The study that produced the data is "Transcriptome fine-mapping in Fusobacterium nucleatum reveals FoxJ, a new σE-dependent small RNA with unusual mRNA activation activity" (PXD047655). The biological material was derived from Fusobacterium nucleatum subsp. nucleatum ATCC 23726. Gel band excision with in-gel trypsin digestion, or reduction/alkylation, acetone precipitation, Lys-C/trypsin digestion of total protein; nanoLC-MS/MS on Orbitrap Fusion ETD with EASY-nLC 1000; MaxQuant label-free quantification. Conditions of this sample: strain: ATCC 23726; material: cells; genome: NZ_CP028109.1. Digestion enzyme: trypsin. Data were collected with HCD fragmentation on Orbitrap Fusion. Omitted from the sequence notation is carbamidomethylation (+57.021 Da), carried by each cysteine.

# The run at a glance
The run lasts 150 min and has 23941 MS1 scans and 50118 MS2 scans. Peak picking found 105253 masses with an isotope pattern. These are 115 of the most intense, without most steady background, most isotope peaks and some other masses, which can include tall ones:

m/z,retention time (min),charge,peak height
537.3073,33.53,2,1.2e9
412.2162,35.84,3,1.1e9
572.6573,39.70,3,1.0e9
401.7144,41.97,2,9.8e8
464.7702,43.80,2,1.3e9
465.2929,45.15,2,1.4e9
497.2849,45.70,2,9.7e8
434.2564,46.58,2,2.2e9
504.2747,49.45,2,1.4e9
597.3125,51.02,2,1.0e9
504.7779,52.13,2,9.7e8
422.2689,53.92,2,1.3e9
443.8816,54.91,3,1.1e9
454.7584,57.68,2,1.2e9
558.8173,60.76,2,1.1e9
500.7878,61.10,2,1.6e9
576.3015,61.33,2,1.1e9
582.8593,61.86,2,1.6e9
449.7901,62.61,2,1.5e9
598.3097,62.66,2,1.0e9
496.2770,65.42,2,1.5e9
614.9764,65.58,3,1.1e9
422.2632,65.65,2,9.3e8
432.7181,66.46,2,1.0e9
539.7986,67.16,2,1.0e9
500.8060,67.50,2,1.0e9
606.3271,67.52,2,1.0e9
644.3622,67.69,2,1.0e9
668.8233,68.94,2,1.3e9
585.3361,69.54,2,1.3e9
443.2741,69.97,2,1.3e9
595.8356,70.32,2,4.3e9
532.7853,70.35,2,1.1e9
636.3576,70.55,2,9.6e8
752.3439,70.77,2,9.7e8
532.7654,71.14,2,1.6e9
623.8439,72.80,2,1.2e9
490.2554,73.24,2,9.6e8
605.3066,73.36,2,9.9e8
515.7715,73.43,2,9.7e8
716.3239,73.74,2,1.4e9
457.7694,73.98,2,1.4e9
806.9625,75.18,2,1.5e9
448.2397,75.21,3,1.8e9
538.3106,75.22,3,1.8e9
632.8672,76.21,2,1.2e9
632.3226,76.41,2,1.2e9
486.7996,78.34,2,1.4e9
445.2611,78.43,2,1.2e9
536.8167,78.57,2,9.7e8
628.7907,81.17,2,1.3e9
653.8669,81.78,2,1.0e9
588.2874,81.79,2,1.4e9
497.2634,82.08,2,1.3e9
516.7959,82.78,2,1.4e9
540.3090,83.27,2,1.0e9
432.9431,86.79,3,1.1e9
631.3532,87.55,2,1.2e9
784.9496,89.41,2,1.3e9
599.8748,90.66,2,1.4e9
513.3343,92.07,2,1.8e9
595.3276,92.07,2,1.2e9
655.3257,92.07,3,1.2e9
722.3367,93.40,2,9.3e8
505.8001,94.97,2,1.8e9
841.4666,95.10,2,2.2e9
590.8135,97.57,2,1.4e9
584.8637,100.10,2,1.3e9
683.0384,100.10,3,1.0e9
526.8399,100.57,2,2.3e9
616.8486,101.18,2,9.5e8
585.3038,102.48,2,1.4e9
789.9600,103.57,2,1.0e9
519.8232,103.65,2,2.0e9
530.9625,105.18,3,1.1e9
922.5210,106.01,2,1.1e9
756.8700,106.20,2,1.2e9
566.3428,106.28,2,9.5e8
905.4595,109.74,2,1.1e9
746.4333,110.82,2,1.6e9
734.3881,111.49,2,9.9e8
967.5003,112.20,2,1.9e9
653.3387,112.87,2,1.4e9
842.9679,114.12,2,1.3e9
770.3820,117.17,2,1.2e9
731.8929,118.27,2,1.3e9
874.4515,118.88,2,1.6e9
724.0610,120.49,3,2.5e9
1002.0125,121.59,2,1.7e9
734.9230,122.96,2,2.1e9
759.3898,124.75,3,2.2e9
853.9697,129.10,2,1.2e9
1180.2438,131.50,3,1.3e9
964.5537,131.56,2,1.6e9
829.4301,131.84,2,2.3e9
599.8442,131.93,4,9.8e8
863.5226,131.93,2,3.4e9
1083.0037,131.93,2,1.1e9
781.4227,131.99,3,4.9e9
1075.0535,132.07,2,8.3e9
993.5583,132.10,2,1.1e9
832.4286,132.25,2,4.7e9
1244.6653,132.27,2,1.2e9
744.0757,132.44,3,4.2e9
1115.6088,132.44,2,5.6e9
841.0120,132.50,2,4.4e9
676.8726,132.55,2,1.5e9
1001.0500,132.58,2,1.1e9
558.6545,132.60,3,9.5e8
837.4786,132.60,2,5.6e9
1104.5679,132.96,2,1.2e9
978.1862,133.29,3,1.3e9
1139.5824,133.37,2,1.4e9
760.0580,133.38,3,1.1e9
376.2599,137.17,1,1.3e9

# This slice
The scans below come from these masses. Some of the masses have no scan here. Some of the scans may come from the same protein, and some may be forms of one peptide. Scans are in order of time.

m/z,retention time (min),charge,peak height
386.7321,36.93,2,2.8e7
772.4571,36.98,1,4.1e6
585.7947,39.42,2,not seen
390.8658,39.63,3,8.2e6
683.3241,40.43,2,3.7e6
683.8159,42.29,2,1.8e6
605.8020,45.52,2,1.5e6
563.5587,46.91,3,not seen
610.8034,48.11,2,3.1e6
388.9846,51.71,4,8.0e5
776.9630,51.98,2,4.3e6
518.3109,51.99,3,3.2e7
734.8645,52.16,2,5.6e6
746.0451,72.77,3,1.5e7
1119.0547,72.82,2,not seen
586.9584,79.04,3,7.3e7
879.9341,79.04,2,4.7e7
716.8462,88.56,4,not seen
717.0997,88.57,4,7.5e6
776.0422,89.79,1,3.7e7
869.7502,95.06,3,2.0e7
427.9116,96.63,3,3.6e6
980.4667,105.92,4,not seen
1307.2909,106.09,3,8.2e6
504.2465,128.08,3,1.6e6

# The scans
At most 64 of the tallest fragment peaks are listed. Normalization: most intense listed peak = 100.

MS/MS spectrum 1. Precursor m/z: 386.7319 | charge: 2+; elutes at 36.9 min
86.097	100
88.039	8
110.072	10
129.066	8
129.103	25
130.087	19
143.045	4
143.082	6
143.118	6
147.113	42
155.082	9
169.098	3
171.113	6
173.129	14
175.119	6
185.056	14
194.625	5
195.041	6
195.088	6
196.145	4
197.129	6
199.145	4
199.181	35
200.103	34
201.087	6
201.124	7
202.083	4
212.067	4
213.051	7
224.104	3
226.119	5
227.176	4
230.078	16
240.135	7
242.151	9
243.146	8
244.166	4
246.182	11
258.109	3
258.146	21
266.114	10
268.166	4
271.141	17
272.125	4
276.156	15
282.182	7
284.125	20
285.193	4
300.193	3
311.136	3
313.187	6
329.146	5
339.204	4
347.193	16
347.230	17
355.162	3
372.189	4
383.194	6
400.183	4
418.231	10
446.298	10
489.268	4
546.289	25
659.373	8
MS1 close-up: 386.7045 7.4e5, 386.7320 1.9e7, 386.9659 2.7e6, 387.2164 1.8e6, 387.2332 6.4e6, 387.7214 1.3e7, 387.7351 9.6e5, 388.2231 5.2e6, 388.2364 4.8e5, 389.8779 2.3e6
Potential peptides:
1) ILGAAAEK, 99%
Marked peaks: 147.113 is y1+, 276.156 is y2+, 347.193 is y3+, 418.231 is y4+, 489.268 is y5+, 546.289 is y6+, 659.373 is y7+, 227.176 is b2+, 129.103 is y1-H2O+, 130.087 is y1-NH3+, 258.146 is y2-H2O+, 199.181 is a2+, 129.066 is int GA, 143.082 is int AA, 143.118 is int LG-CO, 171.113 is int LG, 200.103 is int GAA, 201.087 is int AE, 242.151 is int LGA, 271.141 is int GAAA, 272.125 is int AAE, 313.187 is int LGAA, 86.097 is immonium L/I

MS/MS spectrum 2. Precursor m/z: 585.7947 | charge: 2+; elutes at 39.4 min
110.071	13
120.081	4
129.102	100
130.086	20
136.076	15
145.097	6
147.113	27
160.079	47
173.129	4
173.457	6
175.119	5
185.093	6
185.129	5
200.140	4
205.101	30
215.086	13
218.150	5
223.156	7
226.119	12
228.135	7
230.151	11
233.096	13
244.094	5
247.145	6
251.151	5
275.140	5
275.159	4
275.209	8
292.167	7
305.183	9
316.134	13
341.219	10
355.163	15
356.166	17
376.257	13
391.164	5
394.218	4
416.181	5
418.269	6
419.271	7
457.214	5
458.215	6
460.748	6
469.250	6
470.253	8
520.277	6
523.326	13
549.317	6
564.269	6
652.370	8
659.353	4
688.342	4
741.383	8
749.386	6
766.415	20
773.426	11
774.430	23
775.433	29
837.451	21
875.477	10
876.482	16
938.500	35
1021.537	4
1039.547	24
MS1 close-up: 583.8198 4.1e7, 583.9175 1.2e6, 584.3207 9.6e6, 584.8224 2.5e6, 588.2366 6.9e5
Potential peptides:
1) MTTANEFTKK, 99%
Marked peaks: 147.113 is y1+, 275.209 is y2+, 376.257 is y3+, 523.326 is y4+, 652.370 is y5+, 766.415 is y6+, 837.451 is y7+, 938.500 is y8+, 1039.547 is y9+, 520.277 is y9++, 233.096 is b2+, 129.102 is y1-H2O+, 130.086 is y1-NH3+, 749.386 is y6-NH3+, 460.748 is y8-H2O++, 1021.537 is y9-H2O+, 215.086 is b2-H2O+, 316.134 is b3-H2O+, 205.101 is a2+, 391.164 is int NEF, 416.181 is int TANE, 120.081 is immonium F

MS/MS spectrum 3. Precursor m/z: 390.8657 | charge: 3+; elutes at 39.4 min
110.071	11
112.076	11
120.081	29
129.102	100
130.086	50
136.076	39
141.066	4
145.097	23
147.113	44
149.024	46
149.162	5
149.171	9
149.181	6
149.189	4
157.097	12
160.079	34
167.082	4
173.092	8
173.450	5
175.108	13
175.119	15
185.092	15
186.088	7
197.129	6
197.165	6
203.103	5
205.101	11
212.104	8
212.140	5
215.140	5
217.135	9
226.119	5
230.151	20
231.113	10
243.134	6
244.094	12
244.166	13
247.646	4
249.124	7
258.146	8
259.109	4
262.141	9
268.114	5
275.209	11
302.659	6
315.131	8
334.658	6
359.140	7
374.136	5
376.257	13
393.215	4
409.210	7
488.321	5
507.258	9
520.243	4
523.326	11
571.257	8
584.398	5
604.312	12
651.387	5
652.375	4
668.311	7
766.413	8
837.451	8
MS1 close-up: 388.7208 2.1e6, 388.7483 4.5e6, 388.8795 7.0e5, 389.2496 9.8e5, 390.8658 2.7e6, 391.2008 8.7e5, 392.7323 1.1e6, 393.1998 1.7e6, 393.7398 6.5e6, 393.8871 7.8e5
The same neutral mass as scan 2, at another charge and at about the same time. Recurring here: scan 2's y1+, y2+, y3+, y4+, y5+, y6+ and y7+.
Potential peptides:
1) MTTANEFTKK, 99%
Marked peaks: 147.113 is y1+, 275.209 is y2+, 376.257 is y3+, 523.326 is y4+, 652.375 is y5+, 766.413 is y6+, 837.451 is y7+, 129.102 is y1-H2O+, 130.086 is y1-NH3+, 205.101 is a2+, 315.131 is int ANE, 120.081 is immonium F

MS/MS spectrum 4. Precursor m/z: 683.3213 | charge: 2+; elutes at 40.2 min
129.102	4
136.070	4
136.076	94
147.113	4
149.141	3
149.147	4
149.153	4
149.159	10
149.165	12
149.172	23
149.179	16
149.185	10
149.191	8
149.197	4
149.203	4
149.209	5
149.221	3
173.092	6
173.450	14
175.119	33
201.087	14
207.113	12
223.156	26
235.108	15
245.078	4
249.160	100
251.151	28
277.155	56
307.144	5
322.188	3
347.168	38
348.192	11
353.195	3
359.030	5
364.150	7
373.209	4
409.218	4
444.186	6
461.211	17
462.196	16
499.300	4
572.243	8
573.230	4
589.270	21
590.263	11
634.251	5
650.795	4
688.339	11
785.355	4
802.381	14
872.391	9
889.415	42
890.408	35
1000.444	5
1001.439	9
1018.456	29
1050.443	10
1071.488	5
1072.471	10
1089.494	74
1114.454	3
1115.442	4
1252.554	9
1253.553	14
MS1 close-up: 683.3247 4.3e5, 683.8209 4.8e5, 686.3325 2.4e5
Potential peptides:
1) IYAESNVQNGDR, 99%
Marked peaks: 175.119 is y1+, 347.168 is y3+, 461.211 is y4+, 589.270 is y5+, 688.339 is y6+, 802.381 is y7+, 889.415 is y8+, 1018.456 is y9+, 1089.494 is y10+, 1252.554 is y11+, 277.155 is b2+, 348.192 is b3+, 444.186 is y4-NH3+, 572.243 is y5-NH3+, 785.355 is y7-NH3+, 872.391 is y8-NH3+, 1000.444 is y9-H2O+, 1001.439 is y9-NH3+, 1071.488 is y10-H2O+, 1072.471 is y10-NH3+, 249.160 is a2+, 173.092 is int AE-CO, 201.087 is int AE, 207.113 is int YA-CO, 235.108 is int YA, 364.150 is int YAE, 136.076 is immonium Y, 1253.553 is y11+ 13C

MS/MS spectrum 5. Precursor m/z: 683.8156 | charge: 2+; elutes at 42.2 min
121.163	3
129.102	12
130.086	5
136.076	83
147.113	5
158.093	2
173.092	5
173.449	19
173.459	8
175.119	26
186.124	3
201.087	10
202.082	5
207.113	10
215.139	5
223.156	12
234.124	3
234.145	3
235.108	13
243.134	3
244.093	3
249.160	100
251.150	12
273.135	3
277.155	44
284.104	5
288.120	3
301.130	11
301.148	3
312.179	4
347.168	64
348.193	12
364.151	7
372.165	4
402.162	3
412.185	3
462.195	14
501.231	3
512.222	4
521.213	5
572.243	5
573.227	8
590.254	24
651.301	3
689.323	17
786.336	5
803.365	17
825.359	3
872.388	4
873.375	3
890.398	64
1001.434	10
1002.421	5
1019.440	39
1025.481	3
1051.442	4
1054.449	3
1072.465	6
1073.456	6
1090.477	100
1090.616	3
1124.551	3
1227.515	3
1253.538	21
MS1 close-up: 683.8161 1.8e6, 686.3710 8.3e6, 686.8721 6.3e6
Against scan 4, the neutral mass is about 0.99 Da heavier. Shared peaks include scan 4's b2+, b3+, y1+ and y3+. Shifted by that mass: scan 4's y4+ to 462.195, y5+ to 590.254, y6+ to 689.323, y7+ to 803.365, y8+ to 890.398.
Potential peptides:
1) IYAESNVQN[Deamidated]GDR, 99%
Marked peaks: 175.119 is y1+, 347.168 is y3+, 462.195 is y4+, 590.254 is y5+, 689.323 is y6+, 803.365 is y7+, 890.398 is y8+, 1019.440 is y9+, 1090.477 is y10+, 1253.538 is y11+, 277.155 is b2+, 348.193 is b3+, 158.093 is y1-NH3+, 572.243 is y5-H2O+, 573.227 is y5-NH3+, 786.336 is y7-NH3+, 872.388 is y8-H2O+, 873.375 is y8-NH3+, 1001.434 is y9-H2O+, 1002.421 is y9-NH3+, 1072.465 is y10-H2O+, 1073.456 is y10-NH3+, 249.160 is a2+, 173.092 is int AE-CO, 201.087 is int AE, 202.082 is int SN, 207.113 is int YA-CO, 235.108 is int YA, 244.093 is int QN[Deamidated], 288.120 is int AES, 364.151 is int YAE, 402.162 is int AESN, 136.076 is immonium Y

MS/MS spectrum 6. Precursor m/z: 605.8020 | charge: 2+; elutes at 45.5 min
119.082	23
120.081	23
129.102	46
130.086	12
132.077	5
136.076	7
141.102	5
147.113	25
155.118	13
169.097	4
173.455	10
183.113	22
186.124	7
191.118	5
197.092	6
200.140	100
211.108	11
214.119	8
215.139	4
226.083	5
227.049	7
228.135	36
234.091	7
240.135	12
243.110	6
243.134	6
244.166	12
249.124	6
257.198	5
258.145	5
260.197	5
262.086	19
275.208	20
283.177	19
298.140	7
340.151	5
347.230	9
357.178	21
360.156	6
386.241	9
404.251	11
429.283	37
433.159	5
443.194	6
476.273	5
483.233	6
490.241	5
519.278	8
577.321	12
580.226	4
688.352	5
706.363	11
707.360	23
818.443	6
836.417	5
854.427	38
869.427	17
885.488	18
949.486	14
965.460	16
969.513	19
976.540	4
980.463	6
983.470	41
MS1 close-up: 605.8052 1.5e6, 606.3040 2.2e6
Potential peptides:
1) VNQYETESIK, 99%
Marked peaks: 147.113 is y1+, 260.197 is y2+, 347.230 is y3+, 476.273 is y4+, 577.321 is y5+, 706.363 is y6+, 869.427 is y7+, 214.119 is b2+, 129.102 is y1-H2O+, 130.086 is y1-NH3+, 688.352 is y6-H2O+, 980.463 is y8-NH3+, 490.241 is y8-H2O++, 197.092 is b2-NH3+, 186.124 is a2+, 136.076 is immonium Y
Likely co-fragmented peptide: NLEFTSDEKK (2+), giving 228.135 is b2+, 275.208 is y2+, 357.178 is b3+, 404.251 is y3+, 519.278 is y4+, 707.360 is y6+, 854.427 is y7+, 983.470 is y8+

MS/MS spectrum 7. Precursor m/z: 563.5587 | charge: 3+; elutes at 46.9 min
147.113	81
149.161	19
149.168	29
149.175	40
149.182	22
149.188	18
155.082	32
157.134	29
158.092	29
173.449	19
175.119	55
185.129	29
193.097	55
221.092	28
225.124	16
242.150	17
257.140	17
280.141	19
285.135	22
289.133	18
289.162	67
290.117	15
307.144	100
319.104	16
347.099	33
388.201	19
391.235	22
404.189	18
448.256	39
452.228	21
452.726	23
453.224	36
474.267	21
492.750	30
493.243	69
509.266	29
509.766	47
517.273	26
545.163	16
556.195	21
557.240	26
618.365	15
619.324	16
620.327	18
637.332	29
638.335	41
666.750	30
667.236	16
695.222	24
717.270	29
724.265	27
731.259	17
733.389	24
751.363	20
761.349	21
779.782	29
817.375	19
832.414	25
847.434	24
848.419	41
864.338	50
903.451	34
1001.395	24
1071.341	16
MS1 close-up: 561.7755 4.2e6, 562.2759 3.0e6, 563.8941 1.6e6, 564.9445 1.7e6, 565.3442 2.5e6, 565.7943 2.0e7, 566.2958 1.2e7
Potential peptides:
1) IQDGCNHFCSYCK, 99%
Marked peaks: 147.113 is y1+, 307.144 is y2+, 557.240 is y4+, 717.270 is y5+, 864.338 is y6+, 1001.395 is y7+, 666.750 is y10++, 724.265 is y11++, 242.150 is b2+, 289.133 is y2-H2O+, 290.117 is y2-NH3+, 779.782 is y12-NH3++, 225.124 is b2-NH3+

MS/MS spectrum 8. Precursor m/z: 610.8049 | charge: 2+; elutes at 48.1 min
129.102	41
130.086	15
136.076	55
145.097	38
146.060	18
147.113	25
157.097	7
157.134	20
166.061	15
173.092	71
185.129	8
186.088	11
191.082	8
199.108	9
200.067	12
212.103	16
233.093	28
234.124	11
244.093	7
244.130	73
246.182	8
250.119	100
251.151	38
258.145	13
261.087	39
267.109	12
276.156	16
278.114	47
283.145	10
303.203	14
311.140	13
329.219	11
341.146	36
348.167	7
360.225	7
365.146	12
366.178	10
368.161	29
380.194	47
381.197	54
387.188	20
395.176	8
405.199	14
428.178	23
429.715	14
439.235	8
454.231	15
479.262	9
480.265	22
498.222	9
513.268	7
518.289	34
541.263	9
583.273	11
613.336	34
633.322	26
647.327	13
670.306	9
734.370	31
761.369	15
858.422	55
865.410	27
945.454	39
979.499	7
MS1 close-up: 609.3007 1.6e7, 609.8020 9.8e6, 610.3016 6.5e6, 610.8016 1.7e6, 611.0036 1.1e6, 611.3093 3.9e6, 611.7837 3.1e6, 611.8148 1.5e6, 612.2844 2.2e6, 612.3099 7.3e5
Potential peptides: none found
Part of the spectrum fits: NYSPNEIEEK (2+), giving 147.113 is y1+, 276.156 is y2+, 278.114 is b2+, 365.146 is b3+, 405.199 is y3+, 647.327 is y5+, 761.369 is y6+, 858.422 is y7+, 945.454 is y8+

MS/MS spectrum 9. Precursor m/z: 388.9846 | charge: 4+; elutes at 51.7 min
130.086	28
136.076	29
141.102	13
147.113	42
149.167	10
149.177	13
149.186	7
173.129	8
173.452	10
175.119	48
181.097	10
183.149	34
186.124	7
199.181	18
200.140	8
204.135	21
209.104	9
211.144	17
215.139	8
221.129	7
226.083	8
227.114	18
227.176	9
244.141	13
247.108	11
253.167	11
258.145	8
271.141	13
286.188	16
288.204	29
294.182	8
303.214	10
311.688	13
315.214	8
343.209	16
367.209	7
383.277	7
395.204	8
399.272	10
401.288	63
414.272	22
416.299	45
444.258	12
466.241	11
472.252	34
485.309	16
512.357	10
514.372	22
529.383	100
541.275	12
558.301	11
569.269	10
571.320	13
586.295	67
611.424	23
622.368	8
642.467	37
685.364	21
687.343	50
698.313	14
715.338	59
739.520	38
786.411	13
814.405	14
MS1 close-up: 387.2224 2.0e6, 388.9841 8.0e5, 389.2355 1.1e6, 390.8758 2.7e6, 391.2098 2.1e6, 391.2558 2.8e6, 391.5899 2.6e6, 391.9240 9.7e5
Potential peptides:
1) VSRVENEPIIIRK, 99%
Marked peaks: 147.113 is y1+, 303.214 is y2+, 416.299 is y3+, 529.383 is y4+, 642.467 is y5+, 739.520 is y6+, 343.209 is b3+, 571.320 is b5+, 685.364 is b6+, 814.405 is b7+, 130.086 is y1-NH3+, 286.188 is y2-NH3+, 399.272 is y3-NH3+, 200.140 is y3-NH3++, 512.357 is y4-NH3+, 315.214 is a3+, 786.411 is a7+, 383.277 is int IIR, 472.252 is int SRVE

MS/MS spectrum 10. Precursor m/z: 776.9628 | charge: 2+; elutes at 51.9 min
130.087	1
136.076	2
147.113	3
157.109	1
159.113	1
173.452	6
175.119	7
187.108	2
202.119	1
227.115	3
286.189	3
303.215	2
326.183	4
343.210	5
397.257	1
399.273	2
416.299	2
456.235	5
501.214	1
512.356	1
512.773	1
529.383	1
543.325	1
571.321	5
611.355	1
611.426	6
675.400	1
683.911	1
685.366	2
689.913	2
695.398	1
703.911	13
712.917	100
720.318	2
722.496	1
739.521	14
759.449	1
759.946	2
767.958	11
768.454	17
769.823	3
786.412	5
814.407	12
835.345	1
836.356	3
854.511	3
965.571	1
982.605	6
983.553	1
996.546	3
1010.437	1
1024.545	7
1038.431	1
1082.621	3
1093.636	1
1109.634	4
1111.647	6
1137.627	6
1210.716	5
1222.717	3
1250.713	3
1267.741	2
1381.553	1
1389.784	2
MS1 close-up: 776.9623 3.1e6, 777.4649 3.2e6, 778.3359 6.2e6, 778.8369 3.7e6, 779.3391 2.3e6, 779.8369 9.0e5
Same neutral mass as scan 9, at another charge and at about the same time. Shared peaks include scan 9's b5+, b6+, b7+, y1+, y2+, y3+, y4+ and y6+.
Potential peptides:
1) VSRVENEPIIIRK, 99%
Marked peaks: 147.113 is y1+, 303.215 is y2+, 416.299 is y3+, 529.383 is y4+, 739.521 is y6+, 982.605 is y8+, 1111.647 is y9+, 1210.716 is y10+, 683.911 is y11++, 187.108 is b2+, 343.210 is b3+, 571.321 is b5+, 685.366 is b6+, 814.407 is b7+, 456.235 is b8++, 1024.545 is b9+, 512.773 is b9++, 1137.627 is b10+, 1250.713 is b11+, 703.911 is b12++, 130.087 is y1-NH3+, 286.189 is y2-NH3+, 399.273 is y3-NH3+, 512.356 is y4-NH3+, 722.496 is y6-NH3+, 965.571 is y8-NH3+, 1093.636 is y9-H2O+, 675.400 is y11-NH3++, 326.183 is b3-NH3+, 1389.784 is b12-NH3+, 695.398 is b12-NH3++, 159.113 is a2+, 543.325 is a5+, 786.412 is a7+, 996.546 is a9+, 1109.634 is a10+, 1222.717 is a11+, 767.958 is precursor-H2O++, 768.454 is precursor-NH3++

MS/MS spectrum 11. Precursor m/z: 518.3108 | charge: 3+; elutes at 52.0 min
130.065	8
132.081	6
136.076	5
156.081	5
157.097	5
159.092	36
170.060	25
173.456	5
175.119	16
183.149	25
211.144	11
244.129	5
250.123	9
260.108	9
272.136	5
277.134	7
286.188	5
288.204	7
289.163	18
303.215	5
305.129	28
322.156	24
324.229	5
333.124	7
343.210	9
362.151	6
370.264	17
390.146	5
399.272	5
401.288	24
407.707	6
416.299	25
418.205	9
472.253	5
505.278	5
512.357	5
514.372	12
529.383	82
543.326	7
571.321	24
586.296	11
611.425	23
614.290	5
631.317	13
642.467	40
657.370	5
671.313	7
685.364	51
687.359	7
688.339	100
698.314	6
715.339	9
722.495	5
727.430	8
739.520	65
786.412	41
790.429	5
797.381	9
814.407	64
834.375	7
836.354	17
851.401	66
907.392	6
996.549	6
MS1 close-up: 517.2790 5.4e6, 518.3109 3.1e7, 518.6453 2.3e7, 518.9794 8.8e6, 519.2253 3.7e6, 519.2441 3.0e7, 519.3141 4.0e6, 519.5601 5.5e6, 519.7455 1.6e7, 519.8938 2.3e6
The same neutral mass as scan 10, in a different charge state and at about the same time. Recurring here: that scan's b3+, b5+, b6+, b7+, y2+, y3+, y4+ and y6+.
Potential peptides:
1) VSRVENEPIIIRK, 99%
Marked peaks: 303.215 is y2+, 416.299 is y3+, 529.383 is y4+, 642.467 is y5+, 739.520 is y6+, 370.264 is y6++, 727.430 is y12++, 343.210 is b3+, 571.321 is b5+, 685.364 is b6+, 814.407 is b7+, 407.707 is b7++, 286.188 is y2-NH3+, 399.272 is y3-NH3+, 512.357 is y4-NH3+, 722.495 is y6-NH3+, 797.381 is b7-NH3+, 543.326 is a5+, 657.370 is a6+, 786.412 is a7+, 324.229 is int PII, 472.253 is int SRVE

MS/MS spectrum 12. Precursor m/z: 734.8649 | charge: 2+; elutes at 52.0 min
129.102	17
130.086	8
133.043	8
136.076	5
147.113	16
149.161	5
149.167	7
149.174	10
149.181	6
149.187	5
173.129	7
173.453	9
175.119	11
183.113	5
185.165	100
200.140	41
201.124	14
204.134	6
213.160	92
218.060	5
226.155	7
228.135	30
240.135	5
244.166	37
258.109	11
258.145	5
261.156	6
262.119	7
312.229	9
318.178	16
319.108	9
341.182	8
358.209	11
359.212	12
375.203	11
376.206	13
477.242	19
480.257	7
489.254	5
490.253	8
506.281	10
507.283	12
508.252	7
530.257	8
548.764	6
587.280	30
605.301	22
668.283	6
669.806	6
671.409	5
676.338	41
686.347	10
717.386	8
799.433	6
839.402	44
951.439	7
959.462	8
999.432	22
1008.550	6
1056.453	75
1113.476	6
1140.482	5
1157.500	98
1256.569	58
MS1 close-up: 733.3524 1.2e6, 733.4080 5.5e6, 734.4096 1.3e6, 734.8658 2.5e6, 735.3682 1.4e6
Potential peptides:
1) VIVTGCYAQTNSR, 99%
Marked peaks: 175.119 is y1+, 477.242 is y4+, 605.301 is y5+, 676.338 is y6+, 839.402 is y7+, 999.432 is y8+, 1056.453 is y9+, 1157.500 is y10+, 1256.569 is y11+, 213.160 is b2+, 312.229 is b3+, 1140.482 is y10-NH3+, 185.165 is a2+, 173.129 is int VT-CO, 183.113 is int VT-H2O, 201.124 is int VT, 218.060 is int GC, 240.135 is int VTG-H2O, 258.145 is int VTG, 319.108 is int TGC, 133.043 is immonium C(cam), 136.076 is immonium Y

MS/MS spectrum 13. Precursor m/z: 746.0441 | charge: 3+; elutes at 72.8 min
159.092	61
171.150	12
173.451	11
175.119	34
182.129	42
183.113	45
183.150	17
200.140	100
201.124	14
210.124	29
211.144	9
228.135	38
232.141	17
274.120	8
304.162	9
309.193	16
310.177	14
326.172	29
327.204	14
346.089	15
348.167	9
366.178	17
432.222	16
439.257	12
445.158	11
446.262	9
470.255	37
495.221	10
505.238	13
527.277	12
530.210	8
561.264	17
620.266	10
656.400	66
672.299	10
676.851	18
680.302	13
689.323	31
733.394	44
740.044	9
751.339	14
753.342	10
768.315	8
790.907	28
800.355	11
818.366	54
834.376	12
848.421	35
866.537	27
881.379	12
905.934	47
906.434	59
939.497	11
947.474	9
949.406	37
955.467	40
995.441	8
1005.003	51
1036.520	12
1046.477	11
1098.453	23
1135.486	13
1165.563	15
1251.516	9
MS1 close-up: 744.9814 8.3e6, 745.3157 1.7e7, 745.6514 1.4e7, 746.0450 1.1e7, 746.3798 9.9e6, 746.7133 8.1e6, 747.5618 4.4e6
Potential peptides:
1) QVVVDDDIAVENSTYTVGRR, 99%
Marked peaks: 175.119 is y1+, 939.497 is y8+, 470.255 is y8++, 527.277 is y9++, 676.851 is y12++, 733.394 is y13++, 790.907 is y14++, 848.421 is y15++, 905.934 is y16++, 1005.003 is y18++, 228.135 is b2+, 327.204 is b3+, 955.467 is b9+, 210.124 is b2-H2O+, 309.193 is b3-H2O+, 310.177 is b3-NH3+, 753.342 is b7-H2O+, 200.140 is a2+, 740.044 is precursor-H2O+++, 183.113 is int TV-H2O, 201.124 is int TV, 346.089 is int DDD, 445.158 is int VDDD, 906.434 is y16++ 13C
Likely co-fragmented peptide: EVHEGQATMDWMEQEQER (3+), giving 304.162 is y2+, 366.178 is b3+, 432.222 is y3+, 495.221 is b4+, 561.264 is y4+, 680.302 is b6+, 689.323 is y5+, 751.339 is b7+, 818.366 is y6+, 949.406 is y7+, 1098.453 is b10+, 1135.486 is y8+

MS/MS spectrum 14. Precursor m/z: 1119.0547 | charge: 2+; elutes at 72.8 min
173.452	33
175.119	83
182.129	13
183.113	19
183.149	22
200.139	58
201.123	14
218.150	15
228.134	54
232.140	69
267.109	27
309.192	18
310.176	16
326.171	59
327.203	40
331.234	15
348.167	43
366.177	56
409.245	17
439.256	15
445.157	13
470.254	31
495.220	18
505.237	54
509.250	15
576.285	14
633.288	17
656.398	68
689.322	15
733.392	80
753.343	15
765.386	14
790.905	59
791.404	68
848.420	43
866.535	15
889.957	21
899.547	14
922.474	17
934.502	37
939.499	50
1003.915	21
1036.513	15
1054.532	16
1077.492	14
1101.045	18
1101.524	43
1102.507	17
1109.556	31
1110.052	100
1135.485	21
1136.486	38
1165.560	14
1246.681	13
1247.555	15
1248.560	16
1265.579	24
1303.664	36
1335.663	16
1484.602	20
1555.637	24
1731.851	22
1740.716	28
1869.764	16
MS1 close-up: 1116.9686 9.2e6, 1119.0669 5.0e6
Potential peptides:
1) QVVVDDDIAVENSTYTVGRR picked at isotope +1, 50%
2) Q[Deamidated]VVVDDDIAVENSTYTVGRR, 35%
3) other, 15%
Either deamidation, or the instrument picked a heavier isotope.
Marked peaks for the leading candidate: 175.119 is y1+, 939.499 is y8+, 733.392 is y13++, 790.905 is y14++, 848.420 is y15++, 228.134 is b2+, 327.203 is b3+, 1054.532 is b10+, 922.474 is y8-NH3+, 1335.663 is y12-NH3+, 309.192 is b3-H2O+, 310.176 is b3-NH3+, 409.245 is b4-NH3+, 753.343 is b7-H2O+, 200.139 is a2+, 1109.556 is precursor-H2O++, 1110.052 is precursor-NH3++, 445.157 is int VDDD, 791.404 is y14++ 13C

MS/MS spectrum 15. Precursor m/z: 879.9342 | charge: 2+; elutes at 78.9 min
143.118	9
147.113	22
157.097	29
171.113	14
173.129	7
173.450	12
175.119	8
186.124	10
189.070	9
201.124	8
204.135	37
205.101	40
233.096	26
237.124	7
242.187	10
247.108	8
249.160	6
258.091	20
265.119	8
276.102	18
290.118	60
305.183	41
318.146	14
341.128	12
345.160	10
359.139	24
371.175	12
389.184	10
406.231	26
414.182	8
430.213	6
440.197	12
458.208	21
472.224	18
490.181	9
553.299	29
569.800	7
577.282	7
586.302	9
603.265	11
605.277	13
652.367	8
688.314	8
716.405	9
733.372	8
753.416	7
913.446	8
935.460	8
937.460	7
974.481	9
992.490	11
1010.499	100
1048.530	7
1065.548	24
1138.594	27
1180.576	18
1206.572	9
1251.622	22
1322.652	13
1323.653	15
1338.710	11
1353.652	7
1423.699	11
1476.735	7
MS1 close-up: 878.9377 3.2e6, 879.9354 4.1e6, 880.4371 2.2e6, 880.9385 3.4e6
Potential peptides:
1) TMGMSLKPCTVFTTGK, 99%
Marked peaks: 147.113 is y1+, 204.135 is y2+, 305.183 is y3+, 406.231 is y4+, 553.299 is y5+, 652.367 is y6+, 753.416 is y7+, 913.446 is y8+, 1010.499 is y9+, 1138.594 is y10+, 569.800 is y10++, 1338.710 is y12+, 233.096 is b2+, 290.118 is b3+, 1206.572 is b11+, 186.124 is y2-H2O+, 992.490 is y9-H2O+, 490.181 is b5-H2O+, 603.265 is b6-H2O+, 205.101 is a2+, 173.129 is int SL-CO, 189.070 is int MG, 201.124 is int SL, 242.187 is int LK, 258.091 is int PC, 276.102 is int GMS, 341.128 is int PCT-H2O, 359.139 is int PCT, 389.184 is int GMSL, 458.208 is int PCTV, 605.277 is int PCTVF

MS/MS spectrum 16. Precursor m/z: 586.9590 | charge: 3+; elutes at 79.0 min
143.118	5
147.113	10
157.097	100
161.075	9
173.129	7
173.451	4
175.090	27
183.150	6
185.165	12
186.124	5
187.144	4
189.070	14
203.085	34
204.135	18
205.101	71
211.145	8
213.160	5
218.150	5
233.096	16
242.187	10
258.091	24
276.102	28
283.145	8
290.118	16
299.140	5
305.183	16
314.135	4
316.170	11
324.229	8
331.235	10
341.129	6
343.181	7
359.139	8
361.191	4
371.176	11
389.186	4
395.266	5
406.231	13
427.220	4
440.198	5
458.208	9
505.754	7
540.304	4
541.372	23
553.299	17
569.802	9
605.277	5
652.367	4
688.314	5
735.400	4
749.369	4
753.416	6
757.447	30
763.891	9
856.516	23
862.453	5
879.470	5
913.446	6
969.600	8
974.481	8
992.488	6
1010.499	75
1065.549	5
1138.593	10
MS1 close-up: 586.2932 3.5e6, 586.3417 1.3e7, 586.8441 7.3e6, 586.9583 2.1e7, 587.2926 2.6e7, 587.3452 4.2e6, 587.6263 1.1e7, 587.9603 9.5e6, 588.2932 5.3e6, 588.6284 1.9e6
The same neutral mass as scan 15, in a different charge state and at about the same time. The peaks in common include that scan's y4+, y5+, y6+, y7+, y8+, y9+, y10+ and y10++.
Potential peptides:
1) TMGMSLKPCTVFTTGK, 99%
Marked peaks: 147.113 is y1+, 204.135 is y2+, 305.183 is y3+, 406.231 is y4+, 553.299 is y5+, 652.367 is y6+, 753.416 is y7+, 913.446 is y8+, 1010.499 is y9+, 505.754 is y9++, 1138.593 is y10+, 569.802 is y10++, 763.891 is y14++, 233.096 is b2+, 290.118 is b3+, 749.369 is b7+, 186.124 is y2-H2O+, 735.400 is y7-H2O+, 992.488 is y9-H2O+, 205.101 is a2+, 258.091 is int GMS-H2O, 276.102 is int GMS, 341.129 is int PCT-H2O, 359.139 is int PCT, 389.186 is int GMSL, 458.208 is int PCTV, 605.277 is int PCTVF
Likely co-fragmented peptide: AMIVSEPILAK (2+), giving 203.085 is b2+, 218.150 is y2+, 316.170 is b3+, 331.235 is y3+, 541.372 is y5+, 757.447 is y7+, 856.516 is y8+, 969.600 is y9+

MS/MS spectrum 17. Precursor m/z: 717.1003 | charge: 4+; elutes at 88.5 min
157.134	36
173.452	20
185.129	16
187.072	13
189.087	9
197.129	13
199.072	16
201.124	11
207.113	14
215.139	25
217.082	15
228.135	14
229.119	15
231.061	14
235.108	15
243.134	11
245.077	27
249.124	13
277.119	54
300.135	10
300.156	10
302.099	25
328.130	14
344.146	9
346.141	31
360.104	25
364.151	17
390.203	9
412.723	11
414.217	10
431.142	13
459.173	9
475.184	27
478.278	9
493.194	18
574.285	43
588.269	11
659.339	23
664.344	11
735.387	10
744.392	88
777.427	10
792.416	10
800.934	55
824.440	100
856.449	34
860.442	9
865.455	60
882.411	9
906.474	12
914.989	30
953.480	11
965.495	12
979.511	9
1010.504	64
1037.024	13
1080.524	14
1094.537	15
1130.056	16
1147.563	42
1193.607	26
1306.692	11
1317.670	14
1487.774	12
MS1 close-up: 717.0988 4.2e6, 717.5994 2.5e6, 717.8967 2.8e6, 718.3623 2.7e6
Potential peptides:
1) ESFEIADDEVEIGLGIHGEPGTHREK picked at isotope +1, 99%
Marked peaks: 243.134 is y6+++, 824.440 is y7+, 412.723 is y7++, 953.480 is y8+, 1010.504 is y9+, 1147.563 is y10+, 574.285 is y10++, 1317.670 is y12+, 659.339 is y12++, 1487.774 is y14+, 744.392 is y14++, 800.934 is y15++, 865.455 is y16++, 914.989 is y17++, 979.511 is y18++, 1037.024 is y19++, 1094.537 is y20++, 1130.056 is y21++, 217.082 is b2+, 364.151 is b3+, 493.194 is b4+, 735.387 is y14-H2O++, 792.416 is y15-NH3++, 856.449 is y16-H2O++, 906.474 is y17-NH3++, 199.072 is b2-H2O+, 346.141 is b3-H2O+, 475.184 is b4-H2O+, 588.269 is b5-H2O+, 189.087 is a2+, 157.134 is int IA-CO, 185.129 is int IA, 187.072 is int AD, 201.124 is int EV-CO, 207.113 is int SF-CO, 228.135 is int GLG, 229.119 is int EV, 231.061 is int DD, 235.108 is int SF, 245.077 is int DE, 249.124 is int FE-CO, 277.119 is int FE, 300.156 is int IAD, 302.099 is int ADD, 344.146 is int DEV, 360.104 is int DDE, 390.203 is int FEI, 431.142 is int ADDE, 459.173 is int DDEV

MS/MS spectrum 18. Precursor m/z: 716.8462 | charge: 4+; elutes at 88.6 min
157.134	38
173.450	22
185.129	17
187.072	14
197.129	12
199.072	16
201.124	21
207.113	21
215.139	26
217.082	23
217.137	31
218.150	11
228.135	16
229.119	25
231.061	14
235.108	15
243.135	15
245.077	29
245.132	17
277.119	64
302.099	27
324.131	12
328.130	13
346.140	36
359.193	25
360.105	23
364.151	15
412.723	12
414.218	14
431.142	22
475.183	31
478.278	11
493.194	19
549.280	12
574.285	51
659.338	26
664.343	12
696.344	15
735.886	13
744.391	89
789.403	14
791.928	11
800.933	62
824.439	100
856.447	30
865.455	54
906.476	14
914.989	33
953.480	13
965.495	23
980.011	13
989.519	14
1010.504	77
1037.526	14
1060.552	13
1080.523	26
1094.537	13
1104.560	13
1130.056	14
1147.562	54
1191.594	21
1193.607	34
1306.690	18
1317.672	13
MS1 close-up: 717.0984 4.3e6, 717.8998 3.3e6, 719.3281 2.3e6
Potential peptides:
1) ESFEIADDEVEIGLGIHGEPGTHREK, 99%
Marked peaks: 243.135 is y6+++, 824.439 is y7+, 412.723 is y7++, 953.480 is y8+, 1010.504 is y9+, 1147.562 is y10+, 574.285 is y10++, 1317.672 is y12+, 659.338 is y12++, 744.391 is y14++, 800.933 is y15++, 865.455 is y16++, 914.989 is y17++, 1094.537 is y20++, 1130.056 is y21++, 217.082 is b2+, 364.151 is b3+, 493.194 is b4+, 791.928 is y15-H2O++, 856.447 is y16-H2O++, 906.476 is y17-NH3++, 199.072 is b2-H2O+, 346.140 is b3-H2O+, 475.183 is b4-H2O+, 157.134 is int IA-CO, 185.129 is int IA, 187.072 is int AD, 201.124 is int EV-CO, 207.113 is int SF-CO, 228.135 is int GLG, 229.119 is int EV, 231.061 is int DD, 235.108 is int SF, 245.077 is int DE, 277.119 is int FE, 302.099 is int ADD, 324.131 is int HGE, 360.105 is int DDE, 431.142 is int ADDE

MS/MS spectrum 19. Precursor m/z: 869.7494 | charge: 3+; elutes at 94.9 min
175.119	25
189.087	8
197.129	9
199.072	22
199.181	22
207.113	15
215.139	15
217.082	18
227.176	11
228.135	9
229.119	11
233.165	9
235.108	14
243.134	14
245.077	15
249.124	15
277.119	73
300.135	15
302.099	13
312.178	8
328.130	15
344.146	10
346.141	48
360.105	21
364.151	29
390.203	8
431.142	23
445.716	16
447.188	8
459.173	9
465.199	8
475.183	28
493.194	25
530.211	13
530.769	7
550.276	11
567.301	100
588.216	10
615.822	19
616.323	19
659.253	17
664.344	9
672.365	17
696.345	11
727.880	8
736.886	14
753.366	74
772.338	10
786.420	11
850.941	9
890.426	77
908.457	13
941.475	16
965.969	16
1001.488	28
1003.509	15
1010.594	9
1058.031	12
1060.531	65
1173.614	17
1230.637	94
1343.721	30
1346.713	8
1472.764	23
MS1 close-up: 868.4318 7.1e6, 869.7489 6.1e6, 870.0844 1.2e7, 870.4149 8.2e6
Relative to scan 18, the neutral mass is about 257.13 Da lighter. Shared peaks include scan 18's b2+, b3+ and b4+. Moved by the same mass, divided by the ion's charge: scan 18's y7+ to 567.301 (y5+ here), y8+ to 696.345 (y6+ here), y9+ to 753.366 (y7+ here), y10+ to 890.426 (y8+ here), y10++ to 445.716 (y8++ here).
Potential peptides:
1) ESFEIADDEVEIGLGIHGEPGTHR, 99%
Marked peaks: 175.119 is y1+, 312.178 is y2+, 567.301 is y5+, 696.345 is y6+, 753.366 is y7+, 890.426 is y8+, 445.716 is y8++, 1003.509 is y9+, 1060.531 is y10+, 530.769 is y10++, 1173.614 is y11+, 1230.637 is y12+, 615.822 is y12++, 1343.721 is y13+, 672.365 is y13++, 1472.764 is y14+, 736.886 is y14++, 786.420 is y15++, 850.941 is y16++, 908.457 is y17++, 965.969 is y18++, 1001.488 is y19++, 1058.031 is y20++, 217.082 is b2+, 364.151 is b3+, 493.194 is b4+, 550.276 is y5-NH3+, 727.880 is y14-H2O++, 199.072 is b2-H2O+, 346.141 is b3-H2O+, 475.183 is b4-H2O+, 189.087 is a2+, 465.199 is a4+, 207.113 is int SF-CO, 215.139 is int EI-CO, 228.135 is int GLG, 229.119 is int EV, 235.108 is int SF, 243.134 is int EI, 245.077 is int DE, 249.124 is int FE-CO, 277.119 is int FE, 302.099 is int ADD, 344.146 is int DEV, 360.105 is int DDE, 390.203 is int FEI, 431.142 is int ADDE, 459.173 is int DDEV, 616.323 is y12++ 13C

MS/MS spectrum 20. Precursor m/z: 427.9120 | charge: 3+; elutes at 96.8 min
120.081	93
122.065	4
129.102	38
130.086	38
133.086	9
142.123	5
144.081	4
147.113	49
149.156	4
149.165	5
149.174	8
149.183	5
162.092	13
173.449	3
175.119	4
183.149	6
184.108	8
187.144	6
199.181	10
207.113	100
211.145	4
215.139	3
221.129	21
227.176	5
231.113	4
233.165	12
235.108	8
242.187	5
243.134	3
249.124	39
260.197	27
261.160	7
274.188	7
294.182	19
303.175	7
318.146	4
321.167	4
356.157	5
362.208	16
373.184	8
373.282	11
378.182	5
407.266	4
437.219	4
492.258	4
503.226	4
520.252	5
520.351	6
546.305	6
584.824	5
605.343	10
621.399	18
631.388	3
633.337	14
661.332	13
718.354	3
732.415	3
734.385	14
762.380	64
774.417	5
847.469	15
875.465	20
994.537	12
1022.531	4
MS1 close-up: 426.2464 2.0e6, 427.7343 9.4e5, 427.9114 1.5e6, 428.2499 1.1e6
Potential peptides:
1) ITDRFEILFK, 40%
2) ITDRFIELFK, 35%
3) other, 25%
The peaks leave doubt about the order of one residue pair.
Marked peaks for the leading candidate: 147.113 is y1+, 294.182 is y2+, 407.266 is y3+, 520.351 is y4+, 584.824 is y9++, 215.139 is b2+, 633.337 is b5+, 762.380 is b6+, 875.465 is b7+, 129.102 is y1-H2O+, 130.086 is y1-NH3+, 631.388 is y5-H2O+, 373.184 is b6-NH3++, 187.144 is a2+, 605.343 is a5+, 734.385 is a6+, 847.469 is a7+, 520.252 is int TDRF, 546.305 is int RFEI, 120.081 is immonium F

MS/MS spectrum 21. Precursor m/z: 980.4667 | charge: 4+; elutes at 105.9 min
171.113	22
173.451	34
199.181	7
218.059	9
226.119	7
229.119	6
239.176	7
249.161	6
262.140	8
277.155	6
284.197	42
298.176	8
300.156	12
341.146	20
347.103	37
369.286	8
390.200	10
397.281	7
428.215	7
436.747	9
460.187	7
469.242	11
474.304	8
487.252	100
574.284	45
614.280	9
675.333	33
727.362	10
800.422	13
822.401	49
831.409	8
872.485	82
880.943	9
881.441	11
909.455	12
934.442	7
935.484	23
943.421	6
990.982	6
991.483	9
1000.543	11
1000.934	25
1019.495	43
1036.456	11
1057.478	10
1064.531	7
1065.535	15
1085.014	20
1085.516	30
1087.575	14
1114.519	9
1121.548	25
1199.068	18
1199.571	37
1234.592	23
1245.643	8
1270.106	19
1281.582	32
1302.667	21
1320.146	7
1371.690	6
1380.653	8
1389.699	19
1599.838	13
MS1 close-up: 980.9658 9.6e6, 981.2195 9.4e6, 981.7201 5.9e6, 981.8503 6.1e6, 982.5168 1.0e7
Potential peptides:
1) VALISGGGSGHEPAHAGYVGYGMLDAAVCGEIFTSPGADK, 99%
Marked peaks: 262.140 is y2+, 390.200 is y4+, 487.252 is y5+, 574.284 is y6+, 675.333 is y7+, 822.401 is y8+, 935.484 is y9+, 1064.531 is y10+, 1121.548 is y11+, 1281.582 is y12+, 1380.653 is y13+, 171.113 is b2+, 284.197 is b3+, 397.281 is b4+, 1065.535 is b12+, 831.409 is b18++, 880.943 is b19++, 909.455 is b20++, 990.982 is b21++, 1019.495 is b22++, 1085.014 is b23++, 1199.068 is b25++, 1234.592 is b26++, 1270.106 is b27++, 469.242 is y5-H2O+, 369.286 is a4+, 218.059 is int CG, 226.119 is int PGA, 229.119 is int LD, 300.156 is int LDA, 341.146 is int PGAD, 347.103 is int CGE, 460.187 is int CGEI, 881.441 is b19++ 13C, 991.483 is b21++ 13C, 1085.516 is b23++ 13C, 1199.571 is b25++ 13C

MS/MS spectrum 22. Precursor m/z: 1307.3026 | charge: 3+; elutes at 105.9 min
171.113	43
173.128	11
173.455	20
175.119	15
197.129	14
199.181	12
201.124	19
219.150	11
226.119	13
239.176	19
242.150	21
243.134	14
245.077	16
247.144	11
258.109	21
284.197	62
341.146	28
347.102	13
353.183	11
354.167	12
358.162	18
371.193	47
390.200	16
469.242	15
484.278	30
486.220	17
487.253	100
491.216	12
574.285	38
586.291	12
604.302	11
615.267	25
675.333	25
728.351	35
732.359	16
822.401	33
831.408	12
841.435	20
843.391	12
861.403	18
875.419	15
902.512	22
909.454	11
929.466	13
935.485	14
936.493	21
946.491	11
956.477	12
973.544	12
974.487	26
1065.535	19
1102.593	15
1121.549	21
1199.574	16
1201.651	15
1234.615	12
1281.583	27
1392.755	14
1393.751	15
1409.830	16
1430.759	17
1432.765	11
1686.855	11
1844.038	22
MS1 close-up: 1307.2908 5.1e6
Potential peptides:
1) VALISGGGSGHEPAHAGYVGYGMLDAAVCGEIFTSPGADK picked at isotope +1, 90%
Marked peaks: 390.200 is y4+, 487.253 is y5+, 574.285 is y6+, 675.333 is y7+, 822.401 is y8+, 935.485 is y9+, 1121.549 is y11+, 1281.583 is y12+, 171.113 is b2+, 284.197 is b3+, 936.493 is b11+, 1065.535 is b12+, 831.408 is b18++, 909.454 is b20++, 469.242 is y5-H2O+, 226.119 is int PGA, 242.150 is int AAV, 258.109 is int DAA, 341.146 is int PGAD, 347.102 is int CGE, 371.193 is int LDAA

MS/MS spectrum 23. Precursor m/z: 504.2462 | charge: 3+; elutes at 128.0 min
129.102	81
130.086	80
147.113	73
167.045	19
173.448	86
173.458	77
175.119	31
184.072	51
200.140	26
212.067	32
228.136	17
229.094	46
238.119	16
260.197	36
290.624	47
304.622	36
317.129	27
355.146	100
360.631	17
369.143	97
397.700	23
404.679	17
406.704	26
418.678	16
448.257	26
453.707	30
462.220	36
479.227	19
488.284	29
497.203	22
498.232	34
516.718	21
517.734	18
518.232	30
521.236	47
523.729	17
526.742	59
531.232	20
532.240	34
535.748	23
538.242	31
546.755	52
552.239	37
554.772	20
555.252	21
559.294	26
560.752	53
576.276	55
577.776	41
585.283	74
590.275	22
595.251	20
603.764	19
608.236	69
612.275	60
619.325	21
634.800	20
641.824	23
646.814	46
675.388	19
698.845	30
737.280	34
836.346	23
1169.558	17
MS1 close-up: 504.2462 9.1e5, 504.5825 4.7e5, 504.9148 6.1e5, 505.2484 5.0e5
Potential peptides:
1) NNIVEEVVQGMIK plus a calcium ion in place of two protons (+37.947 Da), site not determined, 90%
Marked peaks: 147.113 is y1+, 260.197 is y2+, 448.257 is y4+, 675.388 is y6+, 535.748 is y9++, 1169.558 is y10+, 585.283 is y10++, 641.824 is y11++, 698.845 is y12++, 229.094 is b2+, 608.236 is b5+, 737.280 is b6+, 836.346 is b7+, 129.102 is y1-H2O+, 130.086 is y1-NH3+, 559.294 is y5-NH3+, 526.742 is y9-H2O++, 576.276 is y10-H2O++, 212.067 is b2-NH3+, 317.129 is int QGM

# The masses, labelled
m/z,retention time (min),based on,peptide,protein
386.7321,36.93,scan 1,ILGAAAEK,dhaK
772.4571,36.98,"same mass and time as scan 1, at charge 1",ILGAAAEK,dhaK
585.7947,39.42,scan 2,MTTANEFTKK,dhaK
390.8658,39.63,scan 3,MTTANEFTKK,dhaK
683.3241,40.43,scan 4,IYAESNVQNGDR,dhaK
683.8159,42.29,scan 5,IYAESNVQN[Deamidated]GDR,dhaK
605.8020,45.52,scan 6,VNQYETESIK,mtaB
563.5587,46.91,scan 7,IQDGCNHFCSYCK,mtaB
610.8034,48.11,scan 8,no label,-
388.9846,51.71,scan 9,VSRVENEPIIIRK,dhaK
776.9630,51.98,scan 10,VSRVENEPIIIRK,dhaK
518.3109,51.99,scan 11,VSRVENEPIIIRK,dhaK
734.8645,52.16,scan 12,VIVTGCYAQTNSR,mtaB
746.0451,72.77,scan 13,QVVVDDDIAVENSTYTVGRR,dhaK
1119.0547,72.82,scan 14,QVVVDDDIAVENSTYTVGRR picked at isotope +1 (uncertain),dhaK
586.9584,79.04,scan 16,TMGMSLKPCTVFTTGK,dhaK
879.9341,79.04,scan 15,TMGMSLKPCTVFTTGK,dhaK
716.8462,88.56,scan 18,ESFEIADDEVEIGLGIHGEPGTHREK,dhaK
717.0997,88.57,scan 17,ESFEIADDEVEIGLGIHGEPGTHREK picked at isotope +1,dhaK
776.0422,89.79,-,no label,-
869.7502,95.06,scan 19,ESFEIADDEVEIGLGIHGEPGTHR,dhaK
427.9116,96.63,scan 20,ITDRFEILFK (only a guess),-
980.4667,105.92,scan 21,VALISGGGSGHEPAHAGYVGYGMLDAAVCGEIFTSPGADK,dhaK
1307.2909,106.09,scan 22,VALISGGGSGHEPAHAGYVGYGMLDAAVCGEIFTSPGADK picked at isotope +1,dhaK
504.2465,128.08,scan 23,NNIVEEVVQGMIK with a calcium ion in place of two protons (+37.947 Da) (unlocalised),dhaK

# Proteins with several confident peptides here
- Scans 1, 2, 3, 4, 5, 9, 10, 11, 13, 14, 15, 16, 17, 18, 19, 21, 22 and 23: 10 peptides of phosphoenolpyruvate--glycerone phosphotransferase (dhaK, D5RCT7). These scans cover residues 9-21, 27-39, 46-85, 129-148, 159-166, 186-237 and 242-253 of its 328 residues.
- Scans 6, 7 and 12: 3 peptides of Threonylcarbamoyladenosine tRNA methylthiotransferase MtaB (mtaB, A0A3P1VWG5). These scans cover residues 16-25, 76-88 and 152-164 of its 435 residues.